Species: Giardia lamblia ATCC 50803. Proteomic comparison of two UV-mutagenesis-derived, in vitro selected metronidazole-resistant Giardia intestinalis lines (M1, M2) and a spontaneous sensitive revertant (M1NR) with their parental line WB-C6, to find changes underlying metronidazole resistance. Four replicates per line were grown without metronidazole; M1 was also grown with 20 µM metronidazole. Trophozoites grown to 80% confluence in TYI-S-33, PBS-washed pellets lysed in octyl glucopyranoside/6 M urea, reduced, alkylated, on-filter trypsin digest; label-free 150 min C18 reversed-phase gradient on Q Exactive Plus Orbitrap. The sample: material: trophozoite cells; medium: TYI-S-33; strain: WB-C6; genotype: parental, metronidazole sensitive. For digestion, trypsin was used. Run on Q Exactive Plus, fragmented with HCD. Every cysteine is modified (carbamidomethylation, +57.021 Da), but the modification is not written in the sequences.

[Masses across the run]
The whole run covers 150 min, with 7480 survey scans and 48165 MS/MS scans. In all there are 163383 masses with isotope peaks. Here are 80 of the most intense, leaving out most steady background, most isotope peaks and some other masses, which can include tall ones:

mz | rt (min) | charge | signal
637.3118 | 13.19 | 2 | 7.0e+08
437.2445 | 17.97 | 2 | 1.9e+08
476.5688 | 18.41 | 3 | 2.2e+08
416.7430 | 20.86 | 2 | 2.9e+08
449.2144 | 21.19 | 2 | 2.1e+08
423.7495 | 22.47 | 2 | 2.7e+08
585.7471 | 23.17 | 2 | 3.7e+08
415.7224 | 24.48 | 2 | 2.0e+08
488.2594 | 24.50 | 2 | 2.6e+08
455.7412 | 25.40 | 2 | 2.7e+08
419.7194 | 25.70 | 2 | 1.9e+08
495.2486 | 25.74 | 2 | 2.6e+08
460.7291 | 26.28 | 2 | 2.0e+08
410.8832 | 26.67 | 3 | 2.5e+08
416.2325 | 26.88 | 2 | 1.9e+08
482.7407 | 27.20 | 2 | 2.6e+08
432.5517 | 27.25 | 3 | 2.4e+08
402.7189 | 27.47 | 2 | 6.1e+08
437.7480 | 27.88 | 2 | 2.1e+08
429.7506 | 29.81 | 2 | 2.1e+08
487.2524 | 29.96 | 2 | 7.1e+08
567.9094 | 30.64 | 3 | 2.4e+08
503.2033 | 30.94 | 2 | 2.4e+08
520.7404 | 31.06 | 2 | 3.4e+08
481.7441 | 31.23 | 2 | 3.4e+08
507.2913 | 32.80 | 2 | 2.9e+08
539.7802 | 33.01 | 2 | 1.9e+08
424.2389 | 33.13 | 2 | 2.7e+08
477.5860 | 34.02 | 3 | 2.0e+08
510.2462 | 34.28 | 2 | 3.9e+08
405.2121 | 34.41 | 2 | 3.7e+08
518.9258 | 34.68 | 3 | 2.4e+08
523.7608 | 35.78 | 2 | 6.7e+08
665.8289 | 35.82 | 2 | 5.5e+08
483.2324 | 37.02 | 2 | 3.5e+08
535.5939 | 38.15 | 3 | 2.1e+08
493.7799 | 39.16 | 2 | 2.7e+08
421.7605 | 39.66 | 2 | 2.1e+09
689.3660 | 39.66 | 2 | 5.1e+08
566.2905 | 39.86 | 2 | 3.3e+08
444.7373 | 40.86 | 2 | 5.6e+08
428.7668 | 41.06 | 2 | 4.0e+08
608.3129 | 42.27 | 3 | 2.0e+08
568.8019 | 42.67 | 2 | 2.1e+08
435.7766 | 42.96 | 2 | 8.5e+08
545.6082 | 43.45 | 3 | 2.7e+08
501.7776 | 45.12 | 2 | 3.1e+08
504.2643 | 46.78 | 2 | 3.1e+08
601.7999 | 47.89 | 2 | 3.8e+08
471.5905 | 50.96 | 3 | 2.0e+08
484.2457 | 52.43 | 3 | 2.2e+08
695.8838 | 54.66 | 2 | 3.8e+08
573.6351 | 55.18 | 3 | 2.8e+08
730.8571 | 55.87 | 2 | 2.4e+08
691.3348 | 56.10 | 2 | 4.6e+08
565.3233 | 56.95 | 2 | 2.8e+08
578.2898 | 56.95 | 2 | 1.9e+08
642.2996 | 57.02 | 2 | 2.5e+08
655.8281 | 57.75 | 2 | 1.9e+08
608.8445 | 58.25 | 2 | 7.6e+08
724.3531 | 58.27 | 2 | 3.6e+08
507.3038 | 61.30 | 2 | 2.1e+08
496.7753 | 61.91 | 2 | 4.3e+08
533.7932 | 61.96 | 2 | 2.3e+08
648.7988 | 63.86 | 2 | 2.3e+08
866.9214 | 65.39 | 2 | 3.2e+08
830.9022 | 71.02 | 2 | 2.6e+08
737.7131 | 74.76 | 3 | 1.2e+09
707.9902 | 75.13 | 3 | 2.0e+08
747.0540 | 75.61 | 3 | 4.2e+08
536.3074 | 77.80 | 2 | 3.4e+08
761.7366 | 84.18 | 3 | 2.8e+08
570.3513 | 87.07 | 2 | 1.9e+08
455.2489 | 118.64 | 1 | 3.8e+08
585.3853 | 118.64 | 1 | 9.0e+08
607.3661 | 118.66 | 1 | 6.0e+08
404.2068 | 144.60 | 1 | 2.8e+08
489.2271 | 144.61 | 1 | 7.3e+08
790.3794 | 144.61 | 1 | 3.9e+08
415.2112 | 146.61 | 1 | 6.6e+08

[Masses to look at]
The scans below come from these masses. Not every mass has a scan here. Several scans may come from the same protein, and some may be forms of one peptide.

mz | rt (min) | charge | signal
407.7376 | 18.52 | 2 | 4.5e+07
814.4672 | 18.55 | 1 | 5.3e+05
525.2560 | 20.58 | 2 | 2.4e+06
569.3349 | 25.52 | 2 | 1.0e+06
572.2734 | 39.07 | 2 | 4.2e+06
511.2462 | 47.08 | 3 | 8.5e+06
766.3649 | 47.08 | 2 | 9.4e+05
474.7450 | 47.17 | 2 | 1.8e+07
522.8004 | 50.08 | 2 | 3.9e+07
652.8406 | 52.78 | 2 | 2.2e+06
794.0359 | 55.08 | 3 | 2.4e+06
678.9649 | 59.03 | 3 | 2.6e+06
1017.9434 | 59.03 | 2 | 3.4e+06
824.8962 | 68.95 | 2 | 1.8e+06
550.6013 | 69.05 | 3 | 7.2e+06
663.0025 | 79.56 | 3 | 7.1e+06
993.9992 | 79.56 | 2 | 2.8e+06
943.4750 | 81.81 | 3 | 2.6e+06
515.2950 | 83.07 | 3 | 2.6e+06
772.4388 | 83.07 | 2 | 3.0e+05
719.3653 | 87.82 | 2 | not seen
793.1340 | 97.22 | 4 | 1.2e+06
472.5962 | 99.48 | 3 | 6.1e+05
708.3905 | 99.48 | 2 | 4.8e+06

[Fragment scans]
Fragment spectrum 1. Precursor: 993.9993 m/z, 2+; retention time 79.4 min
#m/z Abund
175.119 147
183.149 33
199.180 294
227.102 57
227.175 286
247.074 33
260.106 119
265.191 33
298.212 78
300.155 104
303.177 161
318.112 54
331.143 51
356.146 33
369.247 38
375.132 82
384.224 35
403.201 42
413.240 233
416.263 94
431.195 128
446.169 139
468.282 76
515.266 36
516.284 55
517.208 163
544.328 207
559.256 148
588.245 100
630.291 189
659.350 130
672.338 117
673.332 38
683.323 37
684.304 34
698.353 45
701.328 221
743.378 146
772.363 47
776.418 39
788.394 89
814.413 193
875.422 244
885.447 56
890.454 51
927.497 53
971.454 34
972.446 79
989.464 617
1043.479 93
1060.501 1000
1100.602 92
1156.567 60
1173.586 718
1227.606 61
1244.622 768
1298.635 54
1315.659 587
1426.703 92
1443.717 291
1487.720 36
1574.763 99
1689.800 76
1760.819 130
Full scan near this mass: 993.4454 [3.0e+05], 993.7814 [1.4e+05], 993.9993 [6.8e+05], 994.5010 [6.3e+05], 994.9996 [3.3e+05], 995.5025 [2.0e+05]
Interpreted peaks: {"175.119": "y1", "303.177": "y2", "416.263": "y3", "659.350": "y5", "788.394": "y6", "875.422": "y7", "989.464": "y8", "1060.501": "y9", "1173.586": "y10", "1244.622": "y11", "1315.659": "y12", "1443.717": "y13", "1574.763": "y14", "1689.800": "y15", "1760.819": "y16", "227.175": "b2", "298.212": "b3", "413.240": "b4", "672.338": "b6", "743.378": "b7", "814.413": "b8", "927.497": "b9", "971.454": "y8-H2O", "972.446": "y8-NH3", "1043.479": "y9-NH3", "1156.567": "y10-NH3", "1227.606": "y11-NH3", "1298.635": "y12-NH3", "1426.703": "y13-NH3", "199.180": "a2", "247.074": "DM internal", "260.106": "MQ internal", "300.155": "IAD internal", "318.112": "ADM internal", "331.143": "MQA internal", "375.132": "DMQ internal", "384.224": "QAAL internal", "431.195": "IADM internal", "446.169": "ADMQ internal"}
Candidates, best first:
1. IIADMQAALANSEDQIQR (confident, 99%)

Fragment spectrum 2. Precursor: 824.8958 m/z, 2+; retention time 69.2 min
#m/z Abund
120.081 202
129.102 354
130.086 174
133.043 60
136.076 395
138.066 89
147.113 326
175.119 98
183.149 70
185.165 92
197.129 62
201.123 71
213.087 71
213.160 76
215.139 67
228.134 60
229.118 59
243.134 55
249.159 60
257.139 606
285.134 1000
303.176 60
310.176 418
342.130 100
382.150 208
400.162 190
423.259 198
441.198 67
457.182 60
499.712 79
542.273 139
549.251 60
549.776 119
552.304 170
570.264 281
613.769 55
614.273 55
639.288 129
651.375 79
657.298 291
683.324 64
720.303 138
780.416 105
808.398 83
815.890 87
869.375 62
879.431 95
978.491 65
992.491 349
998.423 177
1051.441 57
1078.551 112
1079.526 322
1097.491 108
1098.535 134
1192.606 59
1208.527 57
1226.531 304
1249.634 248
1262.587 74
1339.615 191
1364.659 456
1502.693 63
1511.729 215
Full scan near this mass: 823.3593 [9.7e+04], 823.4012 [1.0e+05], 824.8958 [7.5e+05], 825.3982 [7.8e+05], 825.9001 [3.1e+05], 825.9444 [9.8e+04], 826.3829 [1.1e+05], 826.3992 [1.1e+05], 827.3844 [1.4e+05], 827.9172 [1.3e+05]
Interpreted peaks: {"147.113": "y1", "310.176": "y2", "423.259": "y3", "552.304": "y4", "651.375": "y5", "780.416": "y6", "992.491": "y8", "1079.526": "y9", "1192.606": "y10", "1249.634": "y11", "1364.659": "y12", "1511.729": "y13", "285.134": "b2", "400.162": "b3", "457.182": "b4", "570.264": "b5", "657.298": "b6", "869.375": "b8", "998.423": "b9", "499.712": "b9^2", "1097.491": "b10", "549.251": "b10^2", "1226.531": "b11", "613.769": "b11^2", "1339.615": "b12", "1502.693": "b13", "129.102": "y1-H2O", "130.086": "y1-NH3", "382.150": "b3-H2O", "639.288": "b6-H2O", "1208.527": "b11-H2O", "257.139": "a2", "542.273": "a5", "815.890": "p-H2O^2", "201.123": "LS internal", "213.087": "PD internal", "215.139": "EL-CO internal", "229.118": "EV internal", "243.134": "EL internal", "342.130": "PDE internal", "441.198": "PDEV internal", "683.324": "PDEVEL internal", "120.081": "imm(F)", "136.076": "imm(Y)", "614.273": "b11^2 isotope"}
Candidates, best first:
1. HFDGLSPDEVELYK (confident, 99%)

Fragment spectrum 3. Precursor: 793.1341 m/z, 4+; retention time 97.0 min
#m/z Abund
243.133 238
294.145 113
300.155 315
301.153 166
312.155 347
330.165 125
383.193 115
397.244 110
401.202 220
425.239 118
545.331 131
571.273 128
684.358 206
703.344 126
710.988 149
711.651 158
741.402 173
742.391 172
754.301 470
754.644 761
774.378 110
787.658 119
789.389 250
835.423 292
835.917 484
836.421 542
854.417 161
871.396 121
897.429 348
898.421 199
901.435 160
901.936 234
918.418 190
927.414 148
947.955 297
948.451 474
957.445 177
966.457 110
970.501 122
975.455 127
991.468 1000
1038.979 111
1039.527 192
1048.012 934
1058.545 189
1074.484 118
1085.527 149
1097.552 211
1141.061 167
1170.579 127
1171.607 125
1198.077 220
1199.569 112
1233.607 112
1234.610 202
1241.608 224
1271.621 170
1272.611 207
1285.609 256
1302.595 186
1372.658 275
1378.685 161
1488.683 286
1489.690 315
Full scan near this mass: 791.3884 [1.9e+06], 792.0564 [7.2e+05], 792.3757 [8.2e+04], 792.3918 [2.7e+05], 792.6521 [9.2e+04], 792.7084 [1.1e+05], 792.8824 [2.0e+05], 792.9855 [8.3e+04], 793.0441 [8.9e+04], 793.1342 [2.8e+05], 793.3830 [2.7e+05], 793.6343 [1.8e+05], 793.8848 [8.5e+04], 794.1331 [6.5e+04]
Interpreted peaks: {"545.331": "y5", "1039.527": "y9", "1170.579": "y10", "1241.608": "y11", "1378.685": "y12", "789.389": "y15^2", "897.429": "y17^2", "947.955": "y18^2", "991.468": "y19^2", "1048.012": "y20^2", "1097.552": "y21^2", "1141.061": "y22^2", "1198.077": "y23^2", "1233.607": "y24^2", "300.155": "b3", "401.202": "b4", "774.378": "b8", "975.455": "b10", "1489.690": "y14-NH3", "383.193": "b4-H2O", "871.396": "b9-NH3", "957.445": "b10-H2O", "301.153": "NSV internal", "948.451": "y18^2 isotope"}
Candidates, best first:
1. DALTNSTANSVLSTSEAGAHAMDELHGDLLK isolated at M+1 (confident, 98%)

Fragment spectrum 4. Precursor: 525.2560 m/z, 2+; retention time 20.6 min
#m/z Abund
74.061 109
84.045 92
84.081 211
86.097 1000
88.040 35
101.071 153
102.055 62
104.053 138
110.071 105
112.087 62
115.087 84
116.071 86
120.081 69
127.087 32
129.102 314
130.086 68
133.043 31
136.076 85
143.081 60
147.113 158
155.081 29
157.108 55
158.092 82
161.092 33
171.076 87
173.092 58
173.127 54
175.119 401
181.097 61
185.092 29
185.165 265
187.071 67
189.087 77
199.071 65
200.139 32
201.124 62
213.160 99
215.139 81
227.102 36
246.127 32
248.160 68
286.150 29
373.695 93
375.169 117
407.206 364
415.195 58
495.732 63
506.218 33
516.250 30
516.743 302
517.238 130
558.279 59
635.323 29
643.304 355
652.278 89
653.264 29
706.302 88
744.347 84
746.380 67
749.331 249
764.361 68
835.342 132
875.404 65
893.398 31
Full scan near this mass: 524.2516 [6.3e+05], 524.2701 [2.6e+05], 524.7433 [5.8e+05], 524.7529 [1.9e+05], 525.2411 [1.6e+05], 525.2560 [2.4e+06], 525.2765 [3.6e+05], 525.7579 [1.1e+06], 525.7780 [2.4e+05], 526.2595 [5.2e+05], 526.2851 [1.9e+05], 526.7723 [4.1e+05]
Interpreted peaks: {"175.119": "y1", "407.206": "y3", "635.323": "y5", "764.361": "y6", "893.398": "y7", "286.150": "b2", "415.195": "b3", "643.304": "b5", "744.347": "b6", "875.404": "b7", "157.108": "y1-H2O", "158.092": "y1-NH3", "516.250": "p-H2O^2", "516.743": "p-NH3^2", "74.061": "imm(T)", "84.045": "imm(E-H2O)", "86.097": "imm(L/I)", "88.040": "imm(D)", "102.055": "imm(E)", "104.053": "imm(M)", "112.087": "imm(R-NH3)"}
Candidates, best first:
1. REELDTMR (confident, 99%)

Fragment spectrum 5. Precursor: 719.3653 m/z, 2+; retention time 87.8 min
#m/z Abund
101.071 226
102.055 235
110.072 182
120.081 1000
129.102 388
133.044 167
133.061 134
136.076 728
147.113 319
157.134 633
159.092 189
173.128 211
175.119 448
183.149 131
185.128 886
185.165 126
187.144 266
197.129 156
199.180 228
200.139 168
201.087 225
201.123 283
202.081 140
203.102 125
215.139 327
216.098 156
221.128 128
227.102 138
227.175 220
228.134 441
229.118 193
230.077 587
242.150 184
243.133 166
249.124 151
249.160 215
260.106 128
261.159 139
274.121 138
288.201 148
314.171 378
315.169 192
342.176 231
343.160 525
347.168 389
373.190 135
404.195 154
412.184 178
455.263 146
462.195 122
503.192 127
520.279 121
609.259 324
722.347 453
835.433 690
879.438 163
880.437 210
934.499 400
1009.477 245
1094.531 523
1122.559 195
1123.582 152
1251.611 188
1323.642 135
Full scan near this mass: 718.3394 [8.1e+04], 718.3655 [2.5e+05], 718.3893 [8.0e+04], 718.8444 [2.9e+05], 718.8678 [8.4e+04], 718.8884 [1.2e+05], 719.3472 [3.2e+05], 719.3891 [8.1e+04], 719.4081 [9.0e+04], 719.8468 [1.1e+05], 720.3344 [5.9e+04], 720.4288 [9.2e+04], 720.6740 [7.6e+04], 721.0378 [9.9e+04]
Interpreted peaks: {"147.113": "y1", "520.279": "y4", "879.438": "y7", "185.128": "b2", "314.171": "b3", "129.102": "y1-H2O", "157.134": "a2", "102.055": "imm(E)", "880.437": "y7 isotope"}
Candidates, best first:
1. IAELEMEVEMLK isolated at M+3 (possible, 55%)

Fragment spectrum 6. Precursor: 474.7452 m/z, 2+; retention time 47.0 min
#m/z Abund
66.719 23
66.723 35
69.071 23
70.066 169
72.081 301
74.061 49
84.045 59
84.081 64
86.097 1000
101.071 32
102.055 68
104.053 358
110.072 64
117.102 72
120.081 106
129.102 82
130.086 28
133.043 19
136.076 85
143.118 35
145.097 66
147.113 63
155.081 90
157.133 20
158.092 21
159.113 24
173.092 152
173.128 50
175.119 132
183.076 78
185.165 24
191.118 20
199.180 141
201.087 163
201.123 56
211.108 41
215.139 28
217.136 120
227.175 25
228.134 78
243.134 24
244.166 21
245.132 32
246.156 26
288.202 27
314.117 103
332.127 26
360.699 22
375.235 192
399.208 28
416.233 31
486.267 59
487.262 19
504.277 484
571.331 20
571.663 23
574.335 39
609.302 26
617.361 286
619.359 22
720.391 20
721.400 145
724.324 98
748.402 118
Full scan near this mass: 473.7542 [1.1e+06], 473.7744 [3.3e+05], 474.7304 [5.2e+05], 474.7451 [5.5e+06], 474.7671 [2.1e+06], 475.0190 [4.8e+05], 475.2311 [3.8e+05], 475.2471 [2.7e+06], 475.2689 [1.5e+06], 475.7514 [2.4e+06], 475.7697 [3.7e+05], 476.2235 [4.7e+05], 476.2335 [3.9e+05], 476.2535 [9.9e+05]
Interpreted peaks: {"175.119": "y1", "288.202": "y2", "375.235": "y3", "504.277": "y4", "617.361": "y5", "748.402": "y6", "201.087": "b2", "332.127": "b3", "158.092": "y1-NH3", "486.267": "y4-H2O", "183.076": "b2-H2O", "314.117": "b3-H2O", "102.055": "a1", "173.092": "a2", "173.128": "SL-CO internal", "201.123": "SL internal", "215.139": "IE-CO internal", "217.136": "MI-CO internal", "243.134": "IE internal", "245.132": "MI internal", "84.045": "imm(E-H2O)", "86.097": "imm(L/I)", "104.053": "imm(M)"}
Candidates, best first:
1. EAMIESLR (confident, 99%)

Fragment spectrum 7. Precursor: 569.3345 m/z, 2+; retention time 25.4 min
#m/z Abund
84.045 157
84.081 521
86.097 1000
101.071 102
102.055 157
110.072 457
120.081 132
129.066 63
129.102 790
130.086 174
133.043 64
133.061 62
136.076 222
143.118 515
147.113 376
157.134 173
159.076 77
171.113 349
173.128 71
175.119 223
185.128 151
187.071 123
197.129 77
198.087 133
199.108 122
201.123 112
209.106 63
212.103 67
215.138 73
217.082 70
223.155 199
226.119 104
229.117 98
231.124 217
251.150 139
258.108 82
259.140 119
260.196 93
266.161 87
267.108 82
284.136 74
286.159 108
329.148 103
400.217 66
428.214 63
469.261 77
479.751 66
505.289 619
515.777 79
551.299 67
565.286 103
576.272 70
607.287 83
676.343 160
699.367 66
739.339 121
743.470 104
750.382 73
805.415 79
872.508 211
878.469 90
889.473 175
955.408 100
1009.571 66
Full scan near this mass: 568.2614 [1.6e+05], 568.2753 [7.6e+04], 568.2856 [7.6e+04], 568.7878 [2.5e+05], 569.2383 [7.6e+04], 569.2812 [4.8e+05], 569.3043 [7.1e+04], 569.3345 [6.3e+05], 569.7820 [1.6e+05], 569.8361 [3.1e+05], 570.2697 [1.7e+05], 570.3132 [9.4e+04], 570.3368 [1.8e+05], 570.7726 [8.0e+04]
Interpreted peaks: {"147.113": "y1", "260.196": "y2", "743.470": "y7", "872.508": "y8", "1009.571": "y9", "505.289": "y9^2", "266.161": "b2", "878.469": "b8", "129.102": "y1-H2O", "130.086": "y1-NH3", "84.045": "imm(E-H2O)", "84.081": "imm(K-NH3)", "86.097": "imm(L/I)", "102.055": "imm(E)", "110.072": "imm(H)"}
Candidates, best first:
1. KHELEVAALK (confident, 99%)

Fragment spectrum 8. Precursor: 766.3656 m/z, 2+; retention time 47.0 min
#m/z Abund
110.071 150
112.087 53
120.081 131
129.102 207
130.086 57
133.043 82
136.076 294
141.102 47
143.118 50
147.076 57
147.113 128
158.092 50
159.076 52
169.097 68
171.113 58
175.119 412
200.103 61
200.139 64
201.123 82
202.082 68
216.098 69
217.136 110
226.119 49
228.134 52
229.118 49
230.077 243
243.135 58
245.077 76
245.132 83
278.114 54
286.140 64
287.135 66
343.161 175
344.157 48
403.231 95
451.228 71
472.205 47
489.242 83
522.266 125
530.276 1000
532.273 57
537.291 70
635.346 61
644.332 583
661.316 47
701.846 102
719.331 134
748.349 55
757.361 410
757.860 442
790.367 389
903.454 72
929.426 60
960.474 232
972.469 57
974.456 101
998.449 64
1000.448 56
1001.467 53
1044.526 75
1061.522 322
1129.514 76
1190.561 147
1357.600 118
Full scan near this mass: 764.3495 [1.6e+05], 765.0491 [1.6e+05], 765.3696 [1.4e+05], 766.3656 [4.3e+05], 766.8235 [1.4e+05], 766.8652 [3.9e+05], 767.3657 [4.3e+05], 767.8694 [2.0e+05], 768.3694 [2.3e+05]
Interpreted peaks: {"175.119": "y1", "403.231": "y3", "532.273": "y4", "661.316": "y5", "790.367": "y6", "530.276": "y8^2", "644.332": "y10^2", "701.846": "y11^2", "245.077": "b2", "1129.514": "b9", "1357.600": "b11", "158.092": "y1-NH3", "287.135": "y2-NH3", "929.426": "y7-NH3", "757.361": "p-H2O^2", "757.860": "p-NH3^2", "201.123": "DL-CO internal", "229.118": "DL internal", "112.087": "imm(R-NH3)"}
Candidates, best first:
1. EDLDLREEEVER (confident, 99%)

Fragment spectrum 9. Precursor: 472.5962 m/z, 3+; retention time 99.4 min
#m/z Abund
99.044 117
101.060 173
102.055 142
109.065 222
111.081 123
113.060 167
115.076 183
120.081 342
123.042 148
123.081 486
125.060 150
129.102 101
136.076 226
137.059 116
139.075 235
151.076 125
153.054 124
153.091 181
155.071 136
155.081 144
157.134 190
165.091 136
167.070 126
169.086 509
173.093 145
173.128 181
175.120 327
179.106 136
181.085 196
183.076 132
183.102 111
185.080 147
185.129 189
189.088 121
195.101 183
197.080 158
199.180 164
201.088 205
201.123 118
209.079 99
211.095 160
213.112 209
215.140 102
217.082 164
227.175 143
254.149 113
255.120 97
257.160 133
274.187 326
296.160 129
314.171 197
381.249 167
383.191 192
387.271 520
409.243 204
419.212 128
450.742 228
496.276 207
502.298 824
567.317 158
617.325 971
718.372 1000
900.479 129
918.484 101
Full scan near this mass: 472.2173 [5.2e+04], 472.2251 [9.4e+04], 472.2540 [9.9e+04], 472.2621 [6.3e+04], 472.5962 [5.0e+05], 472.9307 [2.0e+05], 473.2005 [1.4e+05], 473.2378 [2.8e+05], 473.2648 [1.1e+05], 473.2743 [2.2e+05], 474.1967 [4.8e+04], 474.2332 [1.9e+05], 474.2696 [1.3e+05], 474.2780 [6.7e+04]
Interpreted peaks: {"175.120": "y1", "274.187": "y2", "387.271": "y3", "502.298": "y4", "617.325": "y5", "718.372": "y6", "918.484": "y8", "201.088": "b2", "314.171": "b3", "257.160": "y2-NH3", "900.479": "y8-H2O", "450.742": "y8-H2O^2", "183.076": "b2-H2O", "296.160": "b3-H2O", "409.243": "b4-H2O", "567.317": "b6-H2O", "102.055": "a1", "173.093": "a2", "157.134": "AL-CO internal", "173.128": "SL-CO internal", "185.129": "AL internal", "189.088": "TD-CO internal", "199.180": "LL-CO internal", "201.123": "SL internal", "215.140": "LT internal", "217.082": "TD internal", "227.175": "LL internal"}
Candidates, best first:
1. EALLASLTDDIVR (confident, 99%)

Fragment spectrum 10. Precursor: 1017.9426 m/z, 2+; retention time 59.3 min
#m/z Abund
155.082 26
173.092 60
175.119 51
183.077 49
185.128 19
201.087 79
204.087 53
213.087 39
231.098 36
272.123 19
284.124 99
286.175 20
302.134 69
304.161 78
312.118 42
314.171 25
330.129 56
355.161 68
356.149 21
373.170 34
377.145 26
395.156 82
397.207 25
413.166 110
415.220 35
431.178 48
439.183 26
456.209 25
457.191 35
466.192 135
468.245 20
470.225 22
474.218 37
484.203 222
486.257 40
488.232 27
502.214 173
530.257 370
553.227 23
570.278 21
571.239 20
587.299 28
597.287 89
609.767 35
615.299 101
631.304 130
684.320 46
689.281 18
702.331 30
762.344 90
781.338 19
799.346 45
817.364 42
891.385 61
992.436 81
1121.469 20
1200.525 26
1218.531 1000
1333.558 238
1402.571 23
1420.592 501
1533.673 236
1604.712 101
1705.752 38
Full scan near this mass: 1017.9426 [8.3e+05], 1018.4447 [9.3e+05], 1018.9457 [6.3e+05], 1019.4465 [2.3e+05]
Interpreted peaks: {"175.119": "y1", "304.161": "y2", "530.257": "y4", "631.304": "y5", "762.344": "y6", "891.385": "y7", "992.436": "y8", "1121.469": "y9", "1218.531": "y10", "609.767": "y10^2", "1333.558": "y11", "1420.592": "y12", "1533.673": "y13", "1604.712": "y14", "1705.752": "y15", "201.087": "b2", "330.129": "b3", "431.178": "b4", "502.214": "b5", "615.299": "b6", "702.331": "b7", "817.364": "b8", "1200.525": "y10-H2O", "1402.571": "y12-H2O", "183.077": "b2-H2O", "312.118": "b3-H2O", "413.166": "b4-H2O", "484.203": "b5-H2O", "597.287": "b6-H2O", "684.320": "b7-H2O", "799.346": "b8-H2O", "173.092": "a2", "302.134": "a3", "474.218": "a5", "185.128": "AL internal", "213.087": "DP internal", "231.098": "ET internal", "286.175": "TAL internal", "373.170": "AETA internal", "415.220": "ETAL internal", "457.191": "PETE internal", "689.281": "PETEMT internal"}
Candidates, best first:
1. EAETALSDPETEMTPEER (confident, 99%)

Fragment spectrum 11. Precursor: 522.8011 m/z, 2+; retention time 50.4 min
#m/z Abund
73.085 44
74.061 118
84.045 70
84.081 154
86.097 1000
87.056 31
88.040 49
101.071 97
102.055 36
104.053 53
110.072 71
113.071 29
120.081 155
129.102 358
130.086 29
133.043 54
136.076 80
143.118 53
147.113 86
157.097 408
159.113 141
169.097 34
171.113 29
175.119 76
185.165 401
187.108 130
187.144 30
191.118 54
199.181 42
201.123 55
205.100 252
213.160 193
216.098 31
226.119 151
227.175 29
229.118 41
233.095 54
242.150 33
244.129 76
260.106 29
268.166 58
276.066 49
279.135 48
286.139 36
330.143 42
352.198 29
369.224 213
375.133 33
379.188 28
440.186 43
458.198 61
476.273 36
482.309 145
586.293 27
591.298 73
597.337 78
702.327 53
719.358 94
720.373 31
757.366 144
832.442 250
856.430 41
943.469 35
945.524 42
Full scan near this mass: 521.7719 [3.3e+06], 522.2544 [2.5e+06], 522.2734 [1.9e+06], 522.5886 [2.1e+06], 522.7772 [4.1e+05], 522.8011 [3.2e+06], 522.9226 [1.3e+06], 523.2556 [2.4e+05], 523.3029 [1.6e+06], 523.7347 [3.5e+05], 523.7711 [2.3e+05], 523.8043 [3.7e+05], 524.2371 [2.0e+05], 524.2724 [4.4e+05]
Interpreted peaks: {"147.113": "y1", "476.273": "y4", "591.298": "y5", "719.358": "y6", "832.442": "y7", "945.524": "y8", "213.160": "b2", "129.102": "y1-H2O", "130.086": "y1-NH3", "702.327": "y6-NH3", "185.165": "a2", "84.045": "imm(E-H2O)", "84.081": "imm(K-NH3)", "86.097": "imm(L/I)", "88.040": "imm(D)", "101.071": "imm(Q)", "102.055": "imm(E)"}
Candidates, best first:
1. VLLQDSLEK (confident, 99%)
Likely co-fragmented peptide: VSVCDIPPR (2+), giving y1 175.119, b2 187.108, y3 369.224, y4 482.309, y5 597.337, y6 757.366, y7 856.430, y8 943.469

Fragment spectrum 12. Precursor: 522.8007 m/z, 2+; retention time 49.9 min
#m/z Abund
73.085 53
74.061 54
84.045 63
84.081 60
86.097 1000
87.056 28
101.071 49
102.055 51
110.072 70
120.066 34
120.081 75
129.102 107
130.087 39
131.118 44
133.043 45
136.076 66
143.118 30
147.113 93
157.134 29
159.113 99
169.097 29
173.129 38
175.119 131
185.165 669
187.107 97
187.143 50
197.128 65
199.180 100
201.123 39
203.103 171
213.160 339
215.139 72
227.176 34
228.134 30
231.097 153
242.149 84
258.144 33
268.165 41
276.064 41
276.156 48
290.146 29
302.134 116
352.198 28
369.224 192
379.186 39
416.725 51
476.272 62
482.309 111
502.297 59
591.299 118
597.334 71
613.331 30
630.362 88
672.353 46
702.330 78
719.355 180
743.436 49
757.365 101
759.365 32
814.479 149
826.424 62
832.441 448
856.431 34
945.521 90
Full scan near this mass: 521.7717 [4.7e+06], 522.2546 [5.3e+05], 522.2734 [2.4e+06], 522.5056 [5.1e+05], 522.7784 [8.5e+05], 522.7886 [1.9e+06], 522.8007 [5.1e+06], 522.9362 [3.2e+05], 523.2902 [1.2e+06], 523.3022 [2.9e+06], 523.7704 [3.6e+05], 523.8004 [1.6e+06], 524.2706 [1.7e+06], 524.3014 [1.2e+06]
The same precursor as scan 11. Recurring here: that scan's b2, y1, y4, y5, y6, y7 and y8.
Interpreted peaks: {"147.113": "y1", "276.156": "y2", "476.272": "y4", "591.299": "y5", "719.355": "y6", "832.441": "y7", "416.725": "y7^2", "945.521": "y8", "213.160": "b2", "129.102": "y1-H2O", "130.087": "y1-NH3", "258.144": "y2-H2O", "702.330": "y6-NH3", "185.165": "a2", "173.129": "SL-CO internal", "199.180": "LL-CO internal", "201.123": "SL internal", "227.176": "LL internal", "242.149": "LQ internal", "84.045": "imm(E-H2O)", "84.081": "imm(K-NH3)", "86.097": "imm(L/I)", "101.071": "imm(Q)", "102.055": "imm(E)"}
Candidates, best first:
1. VLLQDSLEK (confident, 99%)
Likely co-fragmented peptide: VSVCDIPPR (2+), giving y1 175.119, b2 187.107, y3 369.224, y4 482.309, y5 597.334, y6 757.365, y7 856.431

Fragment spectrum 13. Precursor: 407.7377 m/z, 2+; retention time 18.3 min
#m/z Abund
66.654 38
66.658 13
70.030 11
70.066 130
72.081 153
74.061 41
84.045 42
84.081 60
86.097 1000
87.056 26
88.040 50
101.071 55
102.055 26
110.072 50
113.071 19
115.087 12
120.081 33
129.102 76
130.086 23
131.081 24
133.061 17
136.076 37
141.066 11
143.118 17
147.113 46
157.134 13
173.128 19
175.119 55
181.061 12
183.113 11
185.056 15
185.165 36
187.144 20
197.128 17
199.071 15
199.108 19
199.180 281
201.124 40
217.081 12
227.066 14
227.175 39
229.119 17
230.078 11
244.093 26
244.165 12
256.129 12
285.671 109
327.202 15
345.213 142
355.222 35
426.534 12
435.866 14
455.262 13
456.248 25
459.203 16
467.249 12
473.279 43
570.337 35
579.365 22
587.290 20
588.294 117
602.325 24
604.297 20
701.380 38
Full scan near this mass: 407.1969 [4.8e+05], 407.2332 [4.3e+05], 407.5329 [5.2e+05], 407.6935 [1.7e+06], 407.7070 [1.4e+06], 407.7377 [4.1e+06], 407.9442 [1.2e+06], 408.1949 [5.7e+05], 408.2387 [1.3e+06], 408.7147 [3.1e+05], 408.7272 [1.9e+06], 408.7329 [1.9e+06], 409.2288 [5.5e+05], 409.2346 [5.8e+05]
Interpreted peaks: {"147.113": "y1", "345.213": "y3", "473.279": "y4", "588.294": "y5", "701.380": "y6", "227.175": "b2", "129.102": "y1-H2O", "130.086": "y1-NH3", "327.202": "y3-H2O", "455.262": "y4-H2O", "456.248": "y4-NH3", "199.180": "a2", "199.108": "PT internal", "201.124": "ID-CO internal", "229.119": "ID internal", "244.093": "DQ internal", "70.066": "imm(P)", "74.061": "imm(T)", "84.045": "imm(Q-NH3)", "84.081": "imm(K-NH3)", "86.097": "imm(L/I)", "88.040": "imm(D)", "101.071": "imm(Q)"}
Candidates, best first:
1. LIDQPTK (confident, 99%)

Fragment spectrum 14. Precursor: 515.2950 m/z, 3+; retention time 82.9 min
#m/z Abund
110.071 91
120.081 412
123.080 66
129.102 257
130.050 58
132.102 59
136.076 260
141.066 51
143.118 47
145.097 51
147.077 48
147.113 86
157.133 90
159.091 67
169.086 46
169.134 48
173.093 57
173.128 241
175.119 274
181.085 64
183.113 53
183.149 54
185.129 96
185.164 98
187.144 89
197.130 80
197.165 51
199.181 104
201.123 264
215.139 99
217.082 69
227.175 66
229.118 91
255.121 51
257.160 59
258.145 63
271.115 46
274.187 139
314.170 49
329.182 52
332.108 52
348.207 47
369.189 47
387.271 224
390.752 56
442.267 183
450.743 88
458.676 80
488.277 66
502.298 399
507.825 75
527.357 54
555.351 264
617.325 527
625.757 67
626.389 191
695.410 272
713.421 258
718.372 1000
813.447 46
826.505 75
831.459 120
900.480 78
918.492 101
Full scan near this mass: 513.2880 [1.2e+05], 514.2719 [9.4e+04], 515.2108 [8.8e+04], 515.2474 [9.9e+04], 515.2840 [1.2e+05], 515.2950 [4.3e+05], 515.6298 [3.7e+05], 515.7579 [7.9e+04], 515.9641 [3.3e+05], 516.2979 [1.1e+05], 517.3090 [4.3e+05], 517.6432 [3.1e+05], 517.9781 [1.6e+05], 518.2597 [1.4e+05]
Compared with scan 9, the neutral mass is about 128.10 Da heavier. The peaks in common include that scan's y1, y2, y3, y4, y5, y6 and y8. Shifted by that mass: that scan's b2 to 329.182 (b3 here), b3 to 442.267 (b4 here).
Interpreted peaks: {"175.119": "y1", "274.187": "y2", "387.271": "y3", "502.298": "y4", "617.325": "y5", "718.372": "y6", "831.459": "y7", "918.492": "y8", "258.145": "b2", "329.182": "b3", "442.267": "b4", "555.351": "b5", "626.389": "b6", "713.421": "b7", "826.505": "b8", "257.160": "y2-NH3", "813.447": "y7-H2O", "900.480": "y8-H2O", "450.743": "y8-H2O^2", "695.410": "b7-H2O", "348.207": "b7-H2O^2", "527.357": "a5", "157.133": "AL-CO internal", "173.128": "SL-CO internal", "183.113": "SL-H2O internal", "185.129": "AL internal", "187.144": "LT-CO internal", "197.130": "LT-H2O internal", "199.181": "LL-CO internal", "201.123": "SL internal", "215.139": "LT internal", "217.082": "TD internal", "227.175": "LL internal", "229.118": "DI internal", "314.170": "EAL internal", "332.108": "TDD internal"}
Candidates, best first:
1. KEALLASLTDDIVR (confident, 99%)

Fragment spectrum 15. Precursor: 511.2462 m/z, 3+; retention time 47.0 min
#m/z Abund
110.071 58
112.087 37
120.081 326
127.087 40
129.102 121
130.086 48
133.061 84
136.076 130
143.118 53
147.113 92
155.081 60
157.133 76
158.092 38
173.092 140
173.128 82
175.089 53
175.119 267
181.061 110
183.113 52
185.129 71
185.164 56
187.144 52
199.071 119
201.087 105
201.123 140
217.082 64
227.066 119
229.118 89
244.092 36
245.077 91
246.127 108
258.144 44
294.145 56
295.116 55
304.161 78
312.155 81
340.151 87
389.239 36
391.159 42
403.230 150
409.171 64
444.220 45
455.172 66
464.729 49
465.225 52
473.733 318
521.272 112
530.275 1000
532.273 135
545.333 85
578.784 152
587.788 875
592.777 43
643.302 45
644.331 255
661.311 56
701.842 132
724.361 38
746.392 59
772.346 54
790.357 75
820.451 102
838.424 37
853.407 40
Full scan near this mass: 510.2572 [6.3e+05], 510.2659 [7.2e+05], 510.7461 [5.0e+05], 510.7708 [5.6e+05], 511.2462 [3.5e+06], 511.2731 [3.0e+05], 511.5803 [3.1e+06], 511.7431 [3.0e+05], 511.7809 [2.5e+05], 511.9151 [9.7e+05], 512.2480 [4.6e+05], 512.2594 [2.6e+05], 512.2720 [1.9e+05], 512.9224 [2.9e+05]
The same neutral mass as scan 8, at another charge and at about the same time. The peaks in common include that scan's y1, y3, y4, y5, y6, y8^2, y10^2 and y11^2.
Interpreted peaks: {"175.119": "y1", "304.161": "y2", "403.230": "y3", "532.273": "y4", "661.311": "y5", "790.357": "y6", "473.733": "y7^2", "530.275": "y8^2", "587.788": "y9^2", "644.331": "y10^2", "701.842": "y11^2", "245.077": "b2", "158.092": "y1-NH3", "643.302": "y5-H2O", "772.346": "y6-H2O", "464.729": "y7-H2O^2", "465.225": "y7-NH3^2", "521.272": "y8-H2O^2", "578.784": "y9-H2O^2", "227.066": "b2-H2O", "340.151": "b3-H2O", "455.172": "b4-H2O", "724.361": "b6-H2O", "853.407": "b7-H2O", "217.082": "a2", "201.123": "DL-CO internal", "229.118": "DL internal", "112.087": "imm(R-NH3)"}
Candidates, best first:
1. EDLDLREEEVER (confident, 99%)

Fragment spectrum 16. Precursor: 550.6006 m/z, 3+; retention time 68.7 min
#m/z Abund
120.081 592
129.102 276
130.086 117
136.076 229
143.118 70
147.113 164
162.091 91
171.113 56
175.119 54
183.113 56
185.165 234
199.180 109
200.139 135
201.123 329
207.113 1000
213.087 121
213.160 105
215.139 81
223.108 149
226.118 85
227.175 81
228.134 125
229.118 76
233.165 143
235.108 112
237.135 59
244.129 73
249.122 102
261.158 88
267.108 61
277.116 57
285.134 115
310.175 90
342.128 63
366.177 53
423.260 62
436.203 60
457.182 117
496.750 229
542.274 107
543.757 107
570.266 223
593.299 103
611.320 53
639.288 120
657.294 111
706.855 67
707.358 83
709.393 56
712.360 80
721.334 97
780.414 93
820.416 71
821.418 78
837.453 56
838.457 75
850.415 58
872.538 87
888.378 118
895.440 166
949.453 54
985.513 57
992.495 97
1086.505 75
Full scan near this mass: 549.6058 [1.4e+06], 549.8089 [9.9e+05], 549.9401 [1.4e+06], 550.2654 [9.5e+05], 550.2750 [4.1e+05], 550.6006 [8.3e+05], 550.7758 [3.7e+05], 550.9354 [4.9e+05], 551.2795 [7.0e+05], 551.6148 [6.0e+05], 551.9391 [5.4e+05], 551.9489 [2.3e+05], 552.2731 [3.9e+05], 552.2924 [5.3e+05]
Interpreted peaks: {"147.113": "y1", "310.175": "y2", "423.260": "y3", "780.414": "y6", "895.440": "y7", "992.495": "y8", "496.750": "y8^2", "285.134": "b2", "457.182": "b4", "570.266": "b5", "657.294": "b6", "129.102": "y1-H2O", "130.086": "y1-NH3", "639.288": "b6-H2O", "542.274": "a5", "342.128": "PDE internal", "120.081": "imm(F)", "136.076": "imm(Y)"}
Candidates, best first:
1. HFDGLSPDEVELYK isolated at M+1 (confident, 99%)

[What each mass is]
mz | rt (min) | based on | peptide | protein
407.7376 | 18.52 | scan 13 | LIDQPTK | Ankyrin repeat protein 1 (A0A644EYT1)
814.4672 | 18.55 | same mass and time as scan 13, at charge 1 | LIDQPTK | Ankyrin repeat protein 1 (A0A644EYT1)
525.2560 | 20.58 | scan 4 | REELDTMR | Ankyrin repeat protein 1 (A0A644EYT1)
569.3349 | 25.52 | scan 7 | KHELEVAALK | Ankyrin repeat protein 1 (A0A644EYT1)
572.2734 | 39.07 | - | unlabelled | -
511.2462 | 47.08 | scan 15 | EDLDLREEEVER | Ankyrin repeat protein 1 (A0A644EYT1)
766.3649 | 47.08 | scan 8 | EDLDLREEEVER | Ankyrin repeat protein 1 (A0A644EYT1)
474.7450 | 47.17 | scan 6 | EAMIESLR | Ankyrin repeat protein 1 (A0A644EYT1)
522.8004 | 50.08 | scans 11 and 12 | VLLQDSLEK | Ankyrin repeat protein 1 (A0A644EYT1)
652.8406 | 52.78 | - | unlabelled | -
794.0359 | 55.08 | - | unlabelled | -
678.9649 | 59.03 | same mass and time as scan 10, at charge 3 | EAETALSDPETEMTPEER | Ankyrin repeat protein 1 (A0A644EYT1)
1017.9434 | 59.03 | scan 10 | EAETALSDPETEMTPEER | Ankyrin repeat protein 1 (A0A644EYT1)
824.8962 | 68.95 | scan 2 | HFDGLSPDEVELYK | Ankyrin repeat protein 1 (A0A644EYT1)
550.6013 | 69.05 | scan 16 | HFDGLSPDEVELYK isolated at M+1 | Ankyrin repeat protein 1 (A0A644EYT1)
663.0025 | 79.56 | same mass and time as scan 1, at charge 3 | IIADMQAALANSEDQIQR | Ankyrin repeat protein 1 (A0A644EYT1)
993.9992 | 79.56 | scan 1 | IIADMQAALANSEDQIQR | Ankyrin repeat protein 1 (A0A644EYT1)
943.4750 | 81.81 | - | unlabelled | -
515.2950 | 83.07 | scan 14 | KEALLASLTDDIVR | Ankyrin repeat protein 1 (A0A644EYT1)
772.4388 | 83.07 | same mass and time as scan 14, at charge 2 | KEALLASLTDDIVR | Ankyrin repeat protein 1 (A0A644EYT1)
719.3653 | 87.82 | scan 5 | IAELEMEVEMLK isolated at M+3 (uncertain) | Ankyrin repeat protein 1 (A0A644EYT1), if the peptide is right
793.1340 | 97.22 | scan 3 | DALTNSTANSVLSTSEAGAHAMDELHGDLLK isolated at M+1 | Ankyrin repeat protein 1 (A0A644EYT1)
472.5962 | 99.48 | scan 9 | EALLASLTDDIVR | Ankyrin repeat protein 1 (A0A644EYT1)
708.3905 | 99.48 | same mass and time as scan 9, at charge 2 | EALLASLTDDIVR | Ankyrin repeat protein 1 (A0A644EYT1)

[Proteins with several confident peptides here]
- Scans 1, 2, 3, 4, 6, 7, 8, 9, 10, 11, 12, 13, 14, 15 and 16: 12 peptides of Ankyrin repeat protein 1 (GL50803_0041212, A0A644EYT1). These scans cover residues 985-996, 1027-1067, 1102-1109, 1116-1123, 1147-1160, 1174-1191, 1194-1207, 1214-1220, 1279-1287 and 1301-1318 of its 1620 residues. Scan 5 may belong here too.